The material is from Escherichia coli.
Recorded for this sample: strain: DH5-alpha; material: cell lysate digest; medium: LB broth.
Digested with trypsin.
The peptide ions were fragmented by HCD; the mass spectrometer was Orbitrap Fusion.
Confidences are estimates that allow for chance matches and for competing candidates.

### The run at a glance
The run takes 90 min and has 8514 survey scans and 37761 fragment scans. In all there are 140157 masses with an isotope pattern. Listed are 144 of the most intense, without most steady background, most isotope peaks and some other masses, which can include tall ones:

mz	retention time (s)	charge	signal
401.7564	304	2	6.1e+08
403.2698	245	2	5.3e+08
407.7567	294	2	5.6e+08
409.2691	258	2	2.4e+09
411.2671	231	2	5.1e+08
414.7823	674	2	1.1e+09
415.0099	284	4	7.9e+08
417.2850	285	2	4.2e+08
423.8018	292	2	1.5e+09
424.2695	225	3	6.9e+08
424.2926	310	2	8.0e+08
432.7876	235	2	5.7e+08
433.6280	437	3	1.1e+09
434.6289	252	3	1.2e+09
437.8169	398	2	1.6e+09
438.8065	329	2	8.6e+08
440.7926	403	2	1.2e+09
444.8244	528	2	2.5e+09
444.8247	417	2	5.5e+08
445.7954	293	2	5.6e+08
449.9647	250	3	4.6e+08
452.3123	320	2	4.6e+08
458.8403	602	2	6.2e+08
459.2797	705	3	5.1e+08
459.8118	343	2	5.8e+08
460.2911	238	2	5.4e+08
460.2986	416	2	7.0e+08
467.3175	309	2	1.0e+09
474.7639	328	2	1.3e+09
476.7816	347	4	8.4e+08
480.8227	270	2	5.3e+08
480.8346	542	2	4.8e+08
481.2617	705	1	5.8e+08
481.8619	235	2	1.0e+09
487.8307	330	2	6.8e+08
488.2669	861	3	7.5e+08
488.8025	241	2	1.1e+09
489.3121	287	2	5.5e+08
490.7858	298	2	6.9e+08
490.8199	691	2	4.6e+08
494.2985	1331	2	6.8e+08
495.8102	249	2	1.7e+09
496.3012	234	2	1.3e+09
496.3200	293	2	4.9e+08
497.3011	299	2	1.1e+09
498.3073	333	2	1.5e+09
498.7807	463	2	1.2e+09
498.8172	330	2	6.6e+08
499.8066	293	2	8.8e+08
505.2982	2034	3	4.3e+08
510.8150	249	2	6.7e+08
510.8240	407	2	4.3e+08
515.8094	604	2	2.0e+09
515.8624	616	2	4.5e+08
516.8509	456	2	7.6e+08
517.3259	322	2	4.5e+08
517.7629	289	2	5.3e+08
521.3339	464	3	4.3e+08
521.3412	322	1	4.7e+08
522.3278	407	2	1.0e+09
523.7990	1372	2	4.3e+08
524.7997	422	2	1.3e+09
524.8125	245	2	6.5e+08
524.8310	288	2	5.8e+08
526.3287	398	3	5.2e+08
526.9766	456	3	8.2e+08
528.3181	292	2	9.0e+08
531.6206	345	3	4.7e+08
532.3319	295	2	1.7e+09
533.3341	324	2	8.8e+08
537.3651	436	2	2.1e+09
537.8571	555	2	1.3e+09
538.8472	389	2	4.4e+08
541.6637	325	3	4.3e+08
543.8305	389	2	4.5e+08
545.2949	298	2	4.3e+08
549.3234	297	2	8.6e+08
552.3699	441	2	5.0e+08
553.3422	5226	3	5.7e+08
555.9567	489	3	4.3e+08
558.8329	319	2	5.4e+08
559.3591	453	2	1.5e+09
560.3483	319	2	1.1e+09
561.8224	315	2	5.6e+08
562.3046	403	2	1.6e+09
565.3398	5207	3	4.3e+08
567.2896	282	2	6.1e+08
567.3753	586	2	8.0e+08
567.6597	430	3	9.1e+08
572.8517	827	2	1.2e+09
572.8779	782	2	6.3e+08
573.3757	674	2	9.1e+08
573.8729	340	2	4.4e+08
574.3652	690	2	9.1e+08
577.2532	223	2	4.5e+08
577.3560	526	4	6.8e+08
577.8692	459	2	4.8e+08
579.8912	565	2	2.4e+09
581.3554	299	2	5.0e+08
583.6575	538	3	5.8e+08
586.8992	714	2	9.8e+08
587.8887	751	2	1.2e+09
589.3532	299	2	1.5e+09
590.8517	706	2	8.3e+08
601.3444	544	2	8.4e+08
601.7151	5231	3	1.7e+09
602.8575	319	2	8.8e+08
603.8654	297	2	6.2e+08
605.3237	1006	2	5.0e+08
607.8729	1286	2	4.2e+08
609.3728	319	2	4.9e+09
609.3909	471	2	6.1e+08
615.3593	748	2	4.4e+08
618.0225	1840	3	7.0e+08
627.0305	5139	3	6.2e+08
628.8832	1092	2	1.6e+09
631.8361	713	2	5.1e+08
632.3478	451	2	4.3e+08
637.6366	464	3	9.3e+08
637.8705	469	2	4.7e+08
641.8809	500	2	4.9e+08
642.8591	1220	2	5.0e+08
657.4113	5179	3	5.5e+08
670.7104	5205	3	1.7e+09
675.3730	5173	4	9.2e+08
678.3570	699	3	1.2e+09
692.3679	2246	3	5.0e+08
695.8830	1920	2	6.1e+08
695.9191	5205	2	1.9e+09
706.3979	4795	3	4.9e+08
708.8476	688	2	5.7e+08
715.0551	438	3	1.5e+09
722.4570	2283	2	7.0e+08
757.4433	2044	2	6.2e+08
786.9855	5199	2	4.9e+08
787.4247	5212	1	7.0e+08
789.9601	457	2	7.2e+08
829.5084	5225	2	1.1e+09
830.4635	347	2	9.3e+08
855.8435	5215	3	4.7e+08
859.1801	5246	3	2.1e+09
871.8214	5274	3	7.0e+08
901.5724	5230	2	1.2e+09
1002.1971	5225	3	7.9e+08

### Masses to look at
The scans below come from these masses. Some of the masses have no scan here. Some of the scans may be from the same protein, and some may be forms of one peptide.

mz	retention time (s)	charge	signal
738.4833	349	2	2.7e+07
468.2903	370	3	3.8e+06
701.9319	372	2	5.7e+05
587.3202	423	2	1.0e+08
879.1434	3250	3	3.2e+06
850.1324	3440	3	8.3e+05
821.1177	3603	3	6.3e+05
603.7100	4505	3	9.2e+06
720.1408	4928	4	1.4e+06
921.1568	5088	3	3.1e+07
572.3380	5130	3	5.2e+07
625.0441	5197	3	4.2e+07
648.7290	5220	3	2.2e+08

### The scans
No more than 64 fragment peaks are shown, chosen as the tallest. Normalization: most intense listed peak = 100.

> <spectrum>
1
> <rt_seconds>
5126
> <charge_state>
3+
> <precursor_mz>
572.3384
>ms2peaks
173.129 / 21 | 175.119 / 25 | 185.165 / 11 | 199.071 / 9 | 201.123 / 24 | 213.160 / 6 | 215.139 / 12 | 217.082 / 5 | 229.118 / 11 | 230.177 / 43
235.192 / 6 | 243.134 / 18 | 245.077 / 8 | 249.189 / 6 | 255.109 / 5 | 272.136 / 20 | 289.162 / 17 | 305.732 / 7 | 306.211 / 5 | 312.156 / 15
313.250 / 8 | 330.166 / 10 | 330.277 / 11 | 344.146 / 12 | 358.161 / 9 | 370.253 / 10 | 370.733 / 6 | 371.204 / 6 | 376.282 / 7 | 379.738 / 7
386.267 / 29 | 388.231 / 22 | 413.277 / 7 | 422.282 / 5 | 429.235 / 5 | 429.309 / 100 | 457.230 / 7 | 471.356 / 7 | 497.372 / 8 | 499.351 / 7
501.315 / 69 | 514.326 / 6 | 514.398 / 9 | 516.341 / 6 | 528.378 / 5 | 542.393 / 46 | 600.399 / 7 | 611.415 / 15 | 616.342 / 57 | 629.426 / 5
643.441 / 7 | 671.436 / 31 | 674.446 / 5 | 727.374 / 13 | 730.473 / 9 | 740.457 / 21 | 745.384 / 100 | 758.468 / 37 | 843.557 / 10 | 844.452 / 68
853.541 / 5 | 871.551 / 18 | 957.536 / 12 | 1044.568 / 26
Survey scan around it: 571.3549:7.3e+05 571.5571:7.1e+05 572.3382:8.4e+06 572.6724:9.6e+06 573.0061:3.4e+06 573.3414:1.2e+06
Peak labels:
- y(1), 175.119
- y(2), 289.162
- y(3), 388.231
- y(4), 501.315
- y(5), 616.342
- y(6), 745.384
- y(7), 844.452
- y(8), 957.536
- y(9), 1044.568
- b(4), 671.436
- b(5), 758.468
- b(5)^2+, 379.738
- b(6), 871.551
- y(2)-NH3, 272.136
- y(3)-NH3, 371.204
- y(6)-H2O, 727.374
- b(5)-H2O, 740.457
- b(5)-H2O^2+, 370.733
- b(6)-H2O, 853.541
- a(6), 843.557
- internal SL-CO, 173.129
- internal LV-CO, 185.165
- internal ES-H2O, 199.071
- internal SL, 201.123
- internal LV, 213.160
- internal LE-CO, 215.139
- internal ES, 217.082
- internal VE, 229.118
- internal LE, 243.134
- internal ED, 245.077
- internal LES-H2O, 312.156
- internal LES, 330.166
- internal VED, 344.146
- internal EDL, 358.161
- internal ESLV, 429.235
- internal LVED, 457.230
Candidates, best first: {"AK(tmt)LESLVEDLVNR": 0.99}
From: Chaperone protein DnaK (dnaK, P0A6Z0)

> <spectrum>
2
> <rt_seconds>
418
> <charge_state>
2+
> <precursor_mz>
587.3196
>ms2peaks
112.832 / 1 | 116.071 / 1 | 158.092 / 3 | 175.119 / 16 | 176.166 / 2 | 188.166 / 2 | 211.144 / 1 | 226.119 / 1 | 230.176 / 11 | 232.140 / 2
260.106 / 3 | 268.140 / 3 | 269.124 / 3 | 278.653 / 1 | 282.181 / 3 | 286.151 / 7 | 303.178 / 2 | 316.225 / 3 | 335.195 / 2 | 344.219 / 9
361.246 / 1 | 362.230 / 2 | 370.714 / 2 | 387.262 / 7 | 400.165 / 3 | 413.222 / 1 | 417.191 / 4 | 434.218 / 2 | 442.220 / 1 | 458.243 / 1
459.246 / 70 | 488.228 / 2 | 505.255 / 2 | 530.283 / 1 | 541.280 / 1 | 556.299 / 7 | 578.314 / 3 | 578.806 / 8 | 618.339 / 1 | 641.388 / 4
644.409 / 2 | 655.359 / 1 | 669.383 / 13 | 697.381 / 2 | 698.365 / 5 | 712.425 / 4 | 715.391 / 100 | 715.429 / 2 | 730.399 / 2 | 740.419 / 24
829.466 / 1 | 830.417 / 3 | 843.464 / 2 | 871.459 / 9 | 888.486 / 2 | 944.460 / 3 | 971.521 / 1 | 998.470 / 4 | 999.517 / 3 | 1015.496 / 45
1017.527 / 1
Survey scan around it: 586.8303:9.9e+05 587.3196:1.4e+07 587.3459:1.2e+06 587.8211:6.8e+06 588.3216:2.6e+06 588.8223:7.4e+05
Peak labels:
- y(1), 175.119
- y(2), 303.178
- y(3), 434.218
- y(4), 505.255
- y(5), 618.339
- y(6), 715.391
- y(7), 830.417
- b(1), 344.219
- b(2), 459.246
- b(3), 556.299
- b(4), 669.383
- b(5), 740.419
- b(6), 871.459
- b(7), 999.517
- y(1)-NH3, 158.092
- y(2)-NH3, 286.151
- y(3)-NH3, 417.191
- y(4)-NH3, 488.228
- y(6)-NH3, 698.365
- b(2)-NH3, 442.220
- a(1), 316.225
- a(4), 641.388
- a(5), 712.425
- a(6), 843.464
- a(7), 971.521
- p-H2O^2+, 578.314
- p-NH3^2+, 578.806
- internal PL, 211.144
- internal MQ, 260.106
- internal PLA, 282.181
- internal PLAM, 413.222
- internal PLAMQ, 541.280
Candidates, best first: {"(tmt)-NDPLAMQR": 0.99}
From: Chaperone protein DnaK (dnaK, P0A6Z0)

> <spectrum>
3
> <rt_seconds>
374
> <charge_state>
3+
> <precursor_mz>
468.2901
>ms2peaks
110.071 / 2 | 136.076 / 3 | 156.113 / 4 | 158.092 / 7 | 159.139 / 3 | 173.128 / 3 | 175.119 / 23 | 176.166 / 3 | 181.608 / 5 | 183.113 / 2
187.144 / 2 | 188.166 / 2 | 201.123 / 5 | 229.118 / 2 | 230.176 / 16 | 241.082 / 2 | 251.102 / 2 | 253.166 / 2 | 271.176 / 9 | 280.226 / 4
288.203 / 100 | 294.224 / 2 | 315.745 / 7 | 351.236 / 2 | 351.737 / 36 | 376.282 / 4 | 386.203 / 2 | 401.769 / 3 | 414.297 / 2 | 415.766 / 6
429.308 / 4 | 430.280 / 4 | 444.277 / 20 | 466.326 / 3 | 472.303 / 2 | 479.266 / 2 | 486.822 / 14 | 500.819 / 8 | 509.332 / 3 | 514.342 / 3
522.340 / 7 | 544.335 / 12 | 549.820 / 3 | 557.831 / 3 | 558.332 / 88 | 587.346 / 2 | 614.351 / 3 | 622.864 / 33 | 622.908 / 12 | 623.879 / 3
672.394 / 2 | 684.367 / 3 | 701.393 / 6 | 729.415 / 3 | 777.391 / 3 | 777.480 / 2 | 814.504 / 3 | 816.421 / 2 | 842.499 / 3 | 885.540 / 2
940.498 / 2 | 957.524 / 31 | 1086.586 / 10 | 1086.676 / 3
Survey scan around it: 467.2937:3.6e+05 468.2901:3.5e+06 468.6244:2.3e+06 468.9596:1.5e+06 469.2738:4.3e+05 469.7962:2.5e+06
Peak labels:
- y(1), 175.119
- y(2), 288.203
- y(6), 701.393
- y(7), 816.421
- b(1)^2+, 294.224
- b(2)^2+, 351.737
- b(3)^2+, 415.766
- b(4)^2+, 444.277
- b(5)^2+, 500.819
- b(6)^2+, 558.332
- y(1)-NH3, 158.092
- y(2)-NH3, 271.176
- y(3)-NH3, 386.203
- y(6)-NH3, 684.367
- b(6)-NH3^2+, 549.820
Candidates, best first: {"(tmt)-K(tmt)DQGIDLR": 0.99}
From: Chaperone protein DnaK (dnaK, P0A6Z0)

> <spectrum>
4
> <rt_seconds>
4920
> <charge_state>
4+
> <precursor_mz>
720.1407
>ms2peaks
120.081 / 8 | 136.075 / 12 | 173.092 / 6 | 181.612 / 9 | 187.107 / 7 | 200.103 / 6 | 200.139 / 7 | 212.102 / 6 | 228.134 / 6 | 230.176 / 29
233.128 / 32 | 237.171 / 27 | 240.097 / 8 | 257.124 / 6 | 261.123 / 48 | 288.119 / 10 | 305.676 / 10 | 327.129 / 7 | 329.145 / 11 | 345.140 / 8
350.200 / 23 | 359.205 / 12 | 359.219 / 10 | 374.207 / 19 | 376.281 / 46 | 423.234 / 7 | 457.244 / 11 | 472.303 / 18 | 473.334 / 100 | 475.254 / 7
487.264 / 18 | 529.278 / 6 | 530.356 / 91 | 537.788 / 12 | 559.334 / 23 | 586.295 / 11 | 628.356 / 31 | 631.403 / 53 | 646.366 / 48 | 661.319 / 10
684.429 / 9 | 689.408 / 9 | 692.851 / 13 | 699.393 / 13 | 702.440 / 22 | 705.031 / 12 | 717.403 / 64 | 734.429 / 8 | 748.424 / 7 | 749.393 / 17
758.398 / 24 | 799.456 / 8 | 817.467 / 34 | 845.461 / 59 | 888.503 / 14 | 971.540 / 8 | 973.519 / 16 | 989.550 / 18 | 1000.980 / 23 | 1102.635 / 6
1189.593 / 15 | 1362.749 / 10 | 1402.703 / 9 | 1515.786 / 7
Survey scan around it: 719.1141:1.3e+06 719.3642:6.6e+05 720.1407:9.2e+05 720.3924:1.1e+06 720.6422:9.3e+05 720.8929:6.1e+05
Peak labels:
- y(1), 376.281
- y(2), 473.334
- y(2)^2+, 237.171
- y(3), 530.356
- y(4), 631.403
- y(5), 702.440
- y(6), 817.467
- y(7), 888.503
- y(8), 989.550
- y(9), 1102.635
- y(11), 1362.749
- b(1), 359.219
- b(2), 472.303
- b(3), 559.334
- b(4), 646.366
- b(5), 717.403
- b(6), 845.461
- b(7), 973.519
- b(9), 1189.593
- b(11), 1402.703
- b(12), 1515.786
- y(5)-H2O, 684.429
- y(6)-H2O, 799.456
- y(8)-H2O, 971.540
- b(4)-H2O, 628.356
- b(5)-H2O, 699.393
- a(5), 689.408
- internal TA, 173.092
- internal AQ, 200.103
- internal NL-CO, 200.139
- internal NL, 228.134
- internal PY-CO, 233.128
- internal QQ, 257.124
- internal PY, 261.123
- internal TAD, 288.119
- internal QTD-H2O, 327.129
- internal DVN, 329.145
- internal QTD, 345.140
- internal LPY, 374.207
- internal PYITAD, 661.319
- Y immonium, 136.075
Candidates, best first: {"(tmt)-ELSSAQQTDVNLPYITADATGPK(tmt)": 0.99}
From: Chaperone protein DnaK (dnaK, P0A6Z0)

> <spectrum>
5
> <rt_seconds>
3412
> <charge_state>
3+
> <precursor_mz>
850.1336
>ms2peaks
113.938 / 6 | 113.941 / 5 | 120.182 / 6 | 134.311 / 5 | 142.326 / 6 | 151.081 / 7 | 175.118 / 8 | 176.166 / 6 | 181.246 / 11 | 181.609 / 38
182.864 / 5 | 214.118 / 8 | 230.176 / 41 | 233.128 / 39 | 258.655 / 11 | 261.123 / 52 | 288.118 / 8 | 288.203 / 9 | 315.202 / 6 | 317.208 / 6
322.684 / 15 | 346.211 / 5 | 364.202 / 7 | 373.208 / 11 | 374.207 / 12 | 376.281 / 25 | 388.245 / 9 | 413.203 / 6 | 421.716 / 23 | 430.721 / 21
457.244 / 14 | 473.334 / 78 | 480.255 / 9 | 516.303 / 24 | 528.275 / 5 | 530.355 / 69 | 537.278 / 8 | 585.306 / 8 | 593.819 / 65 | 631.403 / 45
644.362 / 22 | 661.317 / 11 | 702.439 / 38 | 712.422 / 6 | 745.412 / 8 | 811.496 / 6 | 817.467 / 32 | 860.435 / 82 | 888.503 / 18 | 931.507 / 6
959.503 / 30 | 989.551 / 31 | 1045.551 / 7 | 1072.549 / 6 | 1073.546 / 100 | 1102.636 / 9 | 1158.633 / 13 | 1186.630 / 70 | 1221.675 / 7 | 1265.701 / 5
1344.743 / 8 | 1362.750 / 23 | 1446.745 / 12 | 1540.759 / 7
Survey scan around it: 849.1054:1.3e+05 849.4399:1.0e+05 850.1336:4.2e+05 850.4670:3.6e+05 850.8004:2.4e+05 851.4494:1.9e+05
Against scan 4, this peptide measures about 329.15 Da lighter. The peaks in common include scan 4's y(3), y(4), y(5), y(6), y(7), y(8), y(9) and y(11). Shifted by that mass: that scan's b(4) to 317.208 (b(1) here), b(5) to 388.245 (b(2) here), b(6) to 516.303 (b(3) here), b(7) to 644.362 (b(4) here), b(9) to 860.435 (b(6) here).
Peak labels:
- y(1), 376.281
- y(2), 473.334
- y(3), 530.355
- y(4), 631.403
- y(5), 702.439
- y(6), 817.467
- y(7), 888.503
- y(8), 989.551
- y(9), 1102.636
- y(10), 1265.701
- y(11), 1362.750
- b(1), 317.208
- b(2), 388.245
- b(3), 516.303
- b(4), 644.362
- b(5), 745.412
- b(6), 860.435
- b(7), 959.503
- b(8), 1073.546
- b(9), 1186.630
- b(11), 1446.745
- y(11)-H2O, 1344.743
- y(18)-NH3^2+, 1072.549
- a(7), 931.507
- a(8), 1045.551
- a(9), 1158.633
- internal VN, 214.118
- internal PY-CO, 233.128
- internal PY, 261.123
- internal TAD, 288.118
- internal LPY, 374.207
Candidates, best first: {"(tmt)-SAQQTDVNLPYITADATGPK(tmt)": 0.99}
From: Chaperone protein DnaK (dnaK, P0A6Z0)

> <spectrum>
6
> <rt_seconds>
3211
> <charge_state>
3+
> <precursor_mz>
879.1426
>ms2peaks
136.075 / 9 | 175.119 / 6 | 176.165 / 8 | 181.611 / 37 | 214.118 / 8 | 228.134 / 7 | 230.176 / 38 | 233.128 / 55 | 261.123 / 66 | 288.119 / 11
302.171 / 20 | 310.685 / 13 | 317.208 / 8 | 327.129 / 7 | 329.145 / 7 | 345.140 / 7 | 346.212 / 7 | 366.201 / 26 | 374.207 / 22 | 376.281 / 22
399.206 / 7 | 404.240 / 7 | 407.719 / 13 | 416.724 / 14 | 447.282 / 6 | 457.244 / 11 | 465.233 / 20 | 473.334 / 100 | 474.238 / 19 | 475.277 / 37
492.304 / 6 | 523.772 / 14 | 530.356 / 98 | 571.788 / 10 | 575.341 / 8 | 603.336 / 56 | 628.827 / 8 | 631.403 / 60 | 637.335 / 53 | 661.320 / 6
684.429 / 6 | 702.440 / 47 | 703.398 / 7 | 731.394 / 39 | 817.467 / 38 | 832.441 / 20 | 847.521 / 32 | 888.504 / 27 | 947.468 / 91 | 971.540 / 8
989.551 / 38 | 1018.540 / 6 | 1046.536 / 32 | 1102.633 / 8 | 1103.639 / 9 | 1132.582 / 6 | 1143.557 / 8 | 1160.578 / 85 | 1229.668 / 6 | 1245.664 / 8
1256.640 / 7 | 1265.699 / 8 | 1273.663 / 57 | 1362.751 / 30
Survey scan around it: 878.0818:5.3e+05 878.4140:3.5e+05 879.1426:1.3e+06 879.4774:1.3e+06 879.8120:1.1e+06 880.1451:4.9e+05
Compared with scan 5, the neutral mass is about 87.03 Da heavier. The peaks in common include scan 5's y(4), y(5), y(6), y(7), y(8), y(9), y(10) and y(11). Moved by the same mass: scan 5's b(2) to 475.277 (b(3) here), b(3) to 603.336 (b(4) here), b(4) to 731.394 (b(5) here), b(5) to 832.441 (b(6) here), b(6) to 947.468 (b(7) here).
Peak labels:
- y(1), 376.281
- y(2), 473.334
- y(3), 530.356
- y(4), 631.403
- y(5), 702.440
- y(6), 817.467
- y(7), 888.504
- y(8), 989.551
- y(9), 1102.633
- y(10), 1265.699
- y(11), 1362.751
- b(1), 317.208
- b(2), 404.240
- b(3), 475.277
- b(4), 603.336
- b(5), 731.394
- b(6), 832.441
- b(7), 947.468
- b(8), 1046.536
- b(9), 1160.578
- b(10), 1273.663
- y(5)-H2O, 684.429
- y(8)-H2O, 971.540
- b(9)-NH3, 1143.557
- b(10)-NH3, 1256.640
- a(3), 447.282
- a(4), 575.341
- a(5), 703.398
- a(8), 1018.540
- a(9), 1132.582
- a(10), 1245.664
- internal VN, 214.118
- internal NL, 228.134
- internal PY-CO, 233.128
- internal PY, 261.123
- internal TAD, 288.119
- internal QTD-H2O, 327.129
- internal DVN, 329.145
- internal QTD, 345.140
- internal LPY, 374.207
- internal PYITAD, 661.320
- Y immonium, 136.075
- y(9) isotope, 1103.639
Candidates, best first: {"(tmt)-SSAQQTDVNLPYITADATGPK(tmt)": 0.99}
From: Chaperone protein DnaK (dnaK, P0A6Z0)

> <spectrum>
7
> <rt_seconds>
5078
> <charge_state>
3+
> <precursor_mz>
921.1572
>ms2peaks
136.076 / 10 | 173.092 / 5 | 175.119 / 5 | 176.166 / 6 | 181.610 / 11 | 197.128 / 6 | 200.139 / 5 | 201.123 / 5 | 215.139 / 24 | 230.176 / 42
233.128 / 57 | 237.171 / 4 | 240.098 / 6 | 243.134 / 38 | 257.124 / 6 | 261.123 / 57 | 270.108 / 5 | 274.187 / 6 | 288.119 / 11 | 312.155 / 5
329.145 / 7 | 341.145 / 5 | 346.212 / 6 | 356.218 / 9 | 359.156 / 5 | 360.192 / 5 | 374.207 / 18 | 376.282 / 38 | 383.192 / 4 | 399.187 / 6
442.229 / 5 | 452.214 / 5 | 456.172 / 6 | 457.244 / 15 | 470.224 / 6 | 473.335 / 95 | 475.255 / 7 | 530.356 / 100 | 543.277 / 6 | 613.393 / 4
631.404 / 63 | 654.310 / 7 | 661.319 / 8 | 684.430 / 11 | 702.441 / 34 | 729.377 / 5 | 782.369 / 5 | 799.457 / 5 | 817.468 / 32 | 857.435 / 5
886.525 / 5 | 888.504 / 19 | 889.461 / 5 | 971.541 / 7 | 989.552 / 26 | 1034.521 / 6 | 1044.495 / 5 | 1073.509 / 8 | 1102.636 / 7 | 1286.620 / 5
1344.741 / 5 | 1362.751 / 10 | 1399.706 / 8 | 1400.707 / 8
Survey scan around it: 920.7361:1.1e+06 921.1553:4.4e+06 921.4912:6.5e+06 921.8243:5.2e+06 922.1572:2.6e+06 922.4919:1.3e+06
Relative to scan 4, this peptide measures about 116.08 Da lighter. Recurring here: scan 4's y(3), y(4), y(5), y(6), y(7), y(8), y(9) and y(11). Shifted by that mass: that scan's b(1) to 243.134 (b(2) here), b(2) to 356.218 (b(3) here), b(6) to 729.377 (b(7) here), b(7) to 857.435 (b(8) here), b(9) to 1073.509 (b(10) here).
Peak labels:
- y(1), 376.282
- y(2), 473.335
- y(2)^2+, 237.171
- y(3), 530.356
- y(4), 631.404
- y(5), 702.441
- y(6), 817.468
- y(7), 888.504
- y(8), 989.552
- y(9), 1102.636
- y(11), 1362.751
- b(2), 243.134
- b(3), 356.218
- b(7), 729.377
- b(8), 857.435
- b(10), 1073.509
- b(12), 1286.620
- b(13), 1399.706
- y(4)-H2O, 613.393
- y(5)-H2O, 684.430
- y(6)-H2O, 799.457
- y(8)-H2O, 971.541
- y(11)-H2O, 1344.741
- a(2), 215.139
- internal TA, 173.092
- internal LS, 201.123
- internal PY-CO, 233.128
- internal QQ, 257.124
- internal PY, 261.123
- internal TAD-H2O, 270.108
- internal TAD, 288.119
- internal DVN, 329.145
- internal TADA, 359.156
- internal LPY, 374.207
- internal DVNL, 442.229
- internal PYIT, 475.255
- internal PYITAD, 661.319
- Y immonium, 136.076
- b(13) isotope, 1400.707
Candidates, best first: {"IELSSAQQTDVNLPYITADATGPK(tmt)": 0.99}
From: Chaperone protein DnaK (dnaK, P0A6Z0)

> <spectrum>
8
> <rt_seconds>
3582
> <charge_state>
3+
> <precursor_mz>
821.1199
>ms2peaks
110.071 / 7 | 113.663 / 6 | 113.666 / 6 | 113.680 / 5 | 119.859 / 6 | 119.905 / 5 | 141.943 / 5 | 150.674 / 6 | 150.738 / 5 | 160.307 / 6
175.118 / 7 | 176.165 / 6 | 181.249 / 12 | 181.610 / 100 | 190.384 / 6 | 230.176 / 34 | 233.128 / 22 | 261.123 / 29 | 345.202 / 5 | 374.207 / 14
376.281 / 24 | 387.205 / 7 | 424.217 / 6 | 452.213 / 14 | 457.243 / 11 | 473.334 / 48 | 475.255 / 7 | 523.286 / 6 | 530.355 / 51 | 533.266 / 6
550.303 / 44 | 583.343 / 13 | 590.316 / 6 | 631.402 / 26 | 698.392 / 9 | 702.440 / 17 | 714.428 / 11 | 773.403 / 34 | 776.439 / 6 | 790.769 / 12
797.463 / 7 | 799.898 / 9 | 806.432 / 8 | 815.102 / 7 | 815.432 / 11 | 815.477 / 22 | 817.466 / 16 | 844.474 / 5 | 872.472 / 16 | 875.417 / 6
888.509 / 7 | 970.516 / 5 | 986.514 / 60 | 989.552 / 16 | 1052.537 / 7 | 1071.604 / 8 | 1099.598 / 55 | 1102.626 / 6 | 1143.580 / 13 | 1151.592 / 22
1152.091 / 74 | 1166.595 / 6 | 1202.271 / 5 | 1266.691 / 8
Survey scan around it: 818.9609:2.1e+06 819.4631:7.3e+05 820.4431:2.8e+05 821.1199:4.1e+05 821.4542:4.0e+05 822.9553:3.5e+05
Against scan 5, the neutral mass is about 87.04 Da lighter. The peaks in common include scan 5's y(2), y(3), y(4), y(5), y(6), y(7), y(8) and y(9). Moved by the same mass: scan 5's b(6) to 773.403 (b(5) here), b(7) to 872.472 (b(6) here), b(8) to 986.514 (b(7) here), b(9) to 1099.598 (b(8) here).
Peak labels:
- y(1), 376.281
- y(2), 473.334
- y(3), 530.355
- y(4), 631.402
- y(5), 702.440
- y(6), 817.466
- y(7), 888.509
- y(8), 989.552
- y(9), 1102.626
- b(5), 773.403
- b(6), 872.472
- b(7), 986.514
- b(8), 1099.598
- a(6), 844.474
- a(8), 1071.604
- p-NH3^3+, 815.432
- internal LPY, 374.207
- internal PYIT, 475.255
Candidates, best first: {"(tmt)-AQQTDVNLPYITADATGPK(tmt)": 0.99}
From: Chaperone protein DnaK (dnaK, P0A6Z0)

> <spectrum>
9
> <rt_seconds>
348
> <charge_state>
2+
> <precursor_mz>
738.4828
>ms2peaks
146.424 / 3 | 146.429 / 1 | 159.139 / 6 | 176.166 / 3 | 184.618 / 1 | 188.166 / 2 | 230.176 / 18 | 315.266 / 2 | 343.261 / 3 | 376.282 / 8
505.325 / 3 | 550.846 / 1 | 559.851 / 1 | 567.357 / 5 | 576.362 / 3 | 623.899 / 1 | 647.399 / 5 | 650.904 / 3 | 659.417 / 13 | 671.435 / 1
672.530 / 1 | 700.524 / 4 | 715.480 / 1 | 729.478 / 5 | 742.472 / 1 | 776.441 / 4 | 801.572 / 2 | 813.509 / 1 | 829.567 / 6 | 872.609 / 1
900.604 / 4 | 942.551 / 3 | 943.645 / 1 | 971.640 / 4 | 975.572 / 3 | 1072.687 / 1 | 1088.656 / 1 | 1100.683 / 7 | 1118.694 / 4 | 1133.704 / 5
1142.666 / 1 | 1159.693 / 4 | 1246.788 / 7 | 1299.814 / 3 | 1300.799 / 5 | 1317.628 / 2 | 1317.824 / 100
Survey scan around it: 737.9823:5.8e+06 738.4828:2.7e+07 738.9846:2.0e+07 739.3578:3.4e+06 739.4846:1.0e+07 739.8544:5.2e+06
Peak labels:
- y(1), 376.282
- y(2), 505.325
- y(3), 576.362
- y(4), 647.399
- y(5), 776.441
- y(6), 1133.704
- y(6)^2+, 567.357
- b(1), 343.261
- b(2), 700.524
- b(3), 829.567
- b(4), 900.604
- b(5), 971.640
- b(6), 1100.683
- b(6)^2+, 550.846
- a(1), 315.266
- a(2), 672.530
- a(3), 801.572
- a(4), 872.609
- a(5), 943.645
- a(6), 1072.687
- p-H2O^2+, 729.478
Candidates, best first: {"(tmt)-LK(tmt)EAAEK(tmt)": 0.99}
From: Chaperone protein DnaK (dnaK, P0A6Z0)

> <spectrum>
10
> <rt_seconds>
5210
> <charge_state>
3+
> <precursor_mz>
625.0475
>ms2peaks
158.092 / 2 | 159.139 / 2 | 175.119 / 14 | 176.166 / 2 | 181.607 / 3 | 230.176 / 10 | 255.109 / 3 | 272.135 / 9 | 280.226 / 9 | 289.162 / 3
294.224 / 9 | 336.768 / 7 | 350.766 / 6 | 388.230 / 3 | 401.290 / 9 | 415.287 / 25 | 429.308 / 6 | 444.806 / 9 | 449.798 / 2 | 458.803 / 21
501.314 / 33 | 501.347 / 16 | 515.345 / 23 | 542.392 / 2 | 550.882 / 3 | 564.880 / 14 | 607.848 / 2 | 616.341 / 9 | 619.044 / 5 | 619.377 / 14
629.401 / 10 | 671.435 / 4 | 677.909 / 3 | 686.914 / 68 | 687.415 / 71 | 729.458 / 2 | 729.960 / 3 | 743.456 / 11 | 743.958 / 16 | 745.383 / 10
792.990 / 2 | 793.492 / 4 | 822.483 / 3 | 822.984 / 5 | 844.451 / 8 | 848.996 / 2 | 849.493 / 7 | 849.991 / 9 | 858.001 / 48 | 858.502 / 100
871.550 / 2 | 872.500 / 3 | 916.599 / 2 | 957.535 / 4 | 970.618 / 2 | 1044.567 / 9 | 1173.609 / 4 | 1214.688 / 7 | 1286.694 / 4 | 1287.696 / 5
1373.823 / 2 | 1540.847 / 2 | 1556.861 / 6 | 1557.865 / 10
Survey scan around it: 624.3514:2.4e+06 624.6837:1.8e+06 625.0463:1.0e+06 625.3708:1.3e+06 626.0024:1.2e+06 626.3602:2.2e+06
Relative to scan 1, this peptide measures about 158.13 Da heavier. The peaks in common include that scan's y(2), y(3), y(4), y(5), y(6), y(7), y(8) and y(9). Shifted by that mass, divided by the ion's charge: that scan's b(5) to 916.599 (b(4) here), b(5)^2+ to 458.803 (b(4)^2+ here).
Peak labels:
- y(1), 175.119
- y(2), 289.162
- y(3), 388.230
- y(4), 501.314
- y(5), 616.341
- y(6), 745.383
- y(7), 844.451
- y(8), 957.535
- y(9), 1044.567
- y(10), 1173.609
- y(11), 1286.694
- b(2)^2+, 350.766
- b(3)^2+, 415.287
- b(4), 916.599
- b(4)^2+, 458.803
- b(5)^2+, 515.345
- b(6)^2+, 564.880
- b(7)^2+, 629.401
- b(8)^2+, 686.914
- b(9)^2+, 743.456
- b(10)^2+, 792.990
- b(11)^2+, 849.991
- y(1)-NH3, 158.092
- y(2)-NH3, 272.135
- b(4)-H2O^2+, 449.798
- b(8)-H2O^2+, 677.909
- p-H2O^3+, 619.044
- p-NH3^3+, 619.377
- b(8)^2+ isotope, 687.415
- b(9)^2+ isotope, 743.958
- b(10)^2+ isotope, 793.492
- y(11) isotope, 1287.696
Candidates, best first: {"(tmt)-K(tmt)LESLVEDLVNR": 0.99}
From: Chaperone protein DnaK (dnaK, P0A6Z0)

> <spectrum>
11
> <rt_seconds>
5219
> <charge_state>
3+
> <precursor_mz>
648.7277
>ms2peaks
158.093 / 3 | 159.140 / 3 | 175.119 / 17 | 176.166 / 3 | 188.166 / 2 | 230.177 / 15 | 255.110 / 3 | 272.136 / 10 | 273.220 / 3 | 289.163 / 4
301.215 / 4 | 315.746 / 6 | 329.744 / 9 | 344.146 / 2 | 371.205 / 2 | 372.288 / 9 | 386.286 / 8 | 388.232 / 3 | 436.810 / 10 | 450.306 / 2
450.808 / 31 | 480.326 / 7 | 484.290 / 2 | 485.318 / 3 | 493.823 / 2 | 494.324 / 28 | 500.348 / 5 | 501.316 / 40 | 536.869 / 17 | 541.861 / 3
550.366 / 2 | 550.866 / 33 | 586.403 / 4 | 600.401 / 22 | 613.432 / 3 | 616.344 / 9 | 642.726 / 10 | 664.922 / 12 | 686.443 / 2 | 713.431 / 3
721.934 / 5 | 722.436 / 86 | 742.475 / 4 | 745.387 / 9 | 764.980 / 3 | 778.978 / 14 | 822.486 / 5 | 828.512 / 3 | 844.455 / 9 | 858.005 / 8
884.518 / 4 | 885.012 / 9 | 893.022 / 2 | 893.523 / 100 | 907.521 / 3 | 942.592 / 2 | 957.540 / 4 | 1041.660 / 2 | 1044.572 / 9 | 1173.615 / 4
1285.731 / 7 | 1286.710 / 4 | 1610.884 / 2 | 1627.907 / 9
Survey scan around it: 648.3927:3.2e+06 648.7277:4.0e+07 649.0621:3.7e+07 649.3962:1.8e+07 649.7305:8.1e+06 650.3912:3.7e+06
Relative to scan 1, the neutral mass is about 229.17 Da heavier. Shared peaks include that scan's y(2), y(3), y(4), y(5), y(6), y(7), y(8) and y(9). Moved by the same mass, divided by the ion's charge: that scan's b(5)^2+ to 494.324.
Peak labels:
- y(1), 175.119
- y(2), 289.163
- y(3), 388.232
- y(4), 501.316
- y(5), 616.344
- y(6), 745.387
- y(7), 844.455
- y(8), 957.540
- y(9), 1044.572
- y(10), 1173.615
- y(11), 1286.710
- y(12)^2+, 822.486
- b(1), 301.215
- b(2)^2+, 329.744
- b(3)^2+, 386.286
- b(4)^2+, 450.808
- b(5)^2+, 494.324
- b(6)^2+, 550.866
- b(7)^2+, 600.401
- b(8)^2+, 664.922
- b(9)^2+, 722.436
- b(10)^2+, 778.978
- b(11)^2+, 828.512
- y(1)-NH3, 158.093
- y(2)-NH3, 272.136
- y(3)-NH3, 371.205
- y(4)-NH3, 484.290
- b(5)-H2O^2+, 485.318
- b(6)-H2O^2+, 541.861
- b(9)-H2O^2+, 713.431
- a(1), 273.220
- p-H2O^3+, 642.726
- internal VED, 344.146
Candidates, best first: {"(tmt)-AK(tmt)LESLVEDLVNR": 0.99}
From: Chaperone protein DnaK (dnaK, P0A6Z0)

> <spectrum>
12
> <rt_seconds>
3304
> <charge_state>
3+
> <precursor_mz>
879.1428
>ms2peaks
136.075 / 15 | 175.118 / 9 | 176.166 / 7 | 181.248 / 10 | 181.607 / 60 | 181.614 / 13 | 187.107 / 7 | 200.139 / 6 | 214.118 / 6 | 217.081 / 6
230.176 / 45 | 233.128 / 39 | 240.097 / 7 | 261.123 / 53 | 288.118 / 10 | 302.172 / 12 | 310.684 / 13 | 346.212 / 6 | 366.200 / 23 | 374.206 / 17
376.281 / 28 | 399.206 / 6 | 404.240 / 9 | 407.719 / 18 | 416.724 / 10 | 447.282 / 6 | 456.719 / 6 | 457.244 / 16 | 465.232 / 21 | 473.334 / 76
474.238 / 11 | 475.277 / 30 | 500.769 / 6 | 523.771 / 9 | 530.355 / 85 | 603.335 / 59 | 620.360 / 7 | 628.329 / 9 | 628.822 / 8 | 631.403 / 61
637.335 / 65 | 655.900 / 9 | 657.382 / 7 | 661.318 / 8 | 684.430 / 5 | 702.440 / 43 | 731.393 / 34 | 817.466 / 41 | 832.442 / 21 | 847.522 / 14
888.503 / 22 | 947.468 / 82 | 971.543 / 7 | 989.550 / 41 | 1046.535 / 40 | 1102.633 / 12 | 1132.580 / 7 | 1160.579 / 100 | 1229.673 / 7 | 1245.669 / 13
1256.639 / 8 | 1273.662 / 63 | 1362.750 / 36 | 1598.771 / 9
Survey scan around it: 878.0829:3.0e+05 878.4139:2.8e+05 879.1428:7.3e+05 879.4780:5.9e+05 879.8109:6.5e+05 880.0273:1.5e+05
Same precursor as scan 6, but 2 min later. The peaks in common include that scan's y(3), y(4), y(5), y(6), y(7), y(8), y(9) and y(11).
Peak labels:
- y(1), 376.281
- y(2), 473.334
- y(3), 530.355
- y(4), 631.403
- y(5), 702.440
- y(6), 817.466
- y(7), 888.503
- y(8), 989.550
- y(9), 1102.633
- y(11), 1362.750
- b(2), 404.240
- b(3), 475.277
- b(4), 603.335
- b(5), 731.393
- b(6), 832.442
- b(7), 947.468
- b(8), 1046.535
- b(9), 1160.579
- b(10), 1273.662
- y(5)-H2O, 684.430
- y(8)-H2O, 971.543
- b(10)-NH3, 1256.639
- a(3), 447.282
- a(9), 1132.580
- a(10), 1245.669
- internal VN, 214.118
- internal TD, 217.081
- internal PY-CO, 233.128
- internal PY, 261.123
- internal TAD, 288.118
- Y immonium, 136.075
Candidates, best first: {"(tmt)-SSAQQTDVNLPYITADATGPK(tmt)": 0.99}
From: Chaperone protein DnaK (dnaK, P0A6Z0)

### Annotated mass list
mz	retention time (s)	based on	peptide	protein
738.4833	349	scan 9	(tmt)-LK(tmt)EAAEK(tmt)	dnaK
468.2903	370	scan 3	(tmt)-K(tmt)DQGIDLR	dnaK
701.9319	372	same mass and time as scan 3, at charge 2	(tmt)-K(tmt)DQGIDLR	dnaK
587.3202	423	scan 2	(tmt)-NDPLAMQR	dnaK
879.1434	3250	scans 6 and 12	(tmt)-SSAQQTDVNLPYITADATGPK(tmt)	dnaK
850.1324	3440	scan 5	(tmt)-SAQQTDVNLPYITADATGPK(tmt)	dnaK
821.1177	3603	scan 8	(tmt)-AQQTDVNLPYITADATGPK(tmt)	dnaK
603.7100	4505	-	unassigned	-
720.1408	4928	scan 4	(tmt)-ELSSAQQTDVNLPYITADATGPK(tmt)	dnaK
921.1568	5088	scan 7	IELSSAQQTDVNLPYITADATGPK(tmt)	dnaK
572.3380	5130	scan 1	AK(tmt)LESLVEDLVNR	dnaK
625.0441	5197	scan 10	(tmt)-K(tmt)LESLVEDLVNR	dnaK
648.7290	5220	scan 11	(tmt)-AK(tmt)LESLVEDLVNR	dnaK

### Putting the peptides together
- Scans 1, 2, 3, 4, 5, 6, 7, 8, 9, 10, 11 and 12: 10 peptides of Chaperone protein DnaK (dnaK, P0A6Z0). These scans cover residues 246-268, 271-294 and 303-315 of its 638 residues.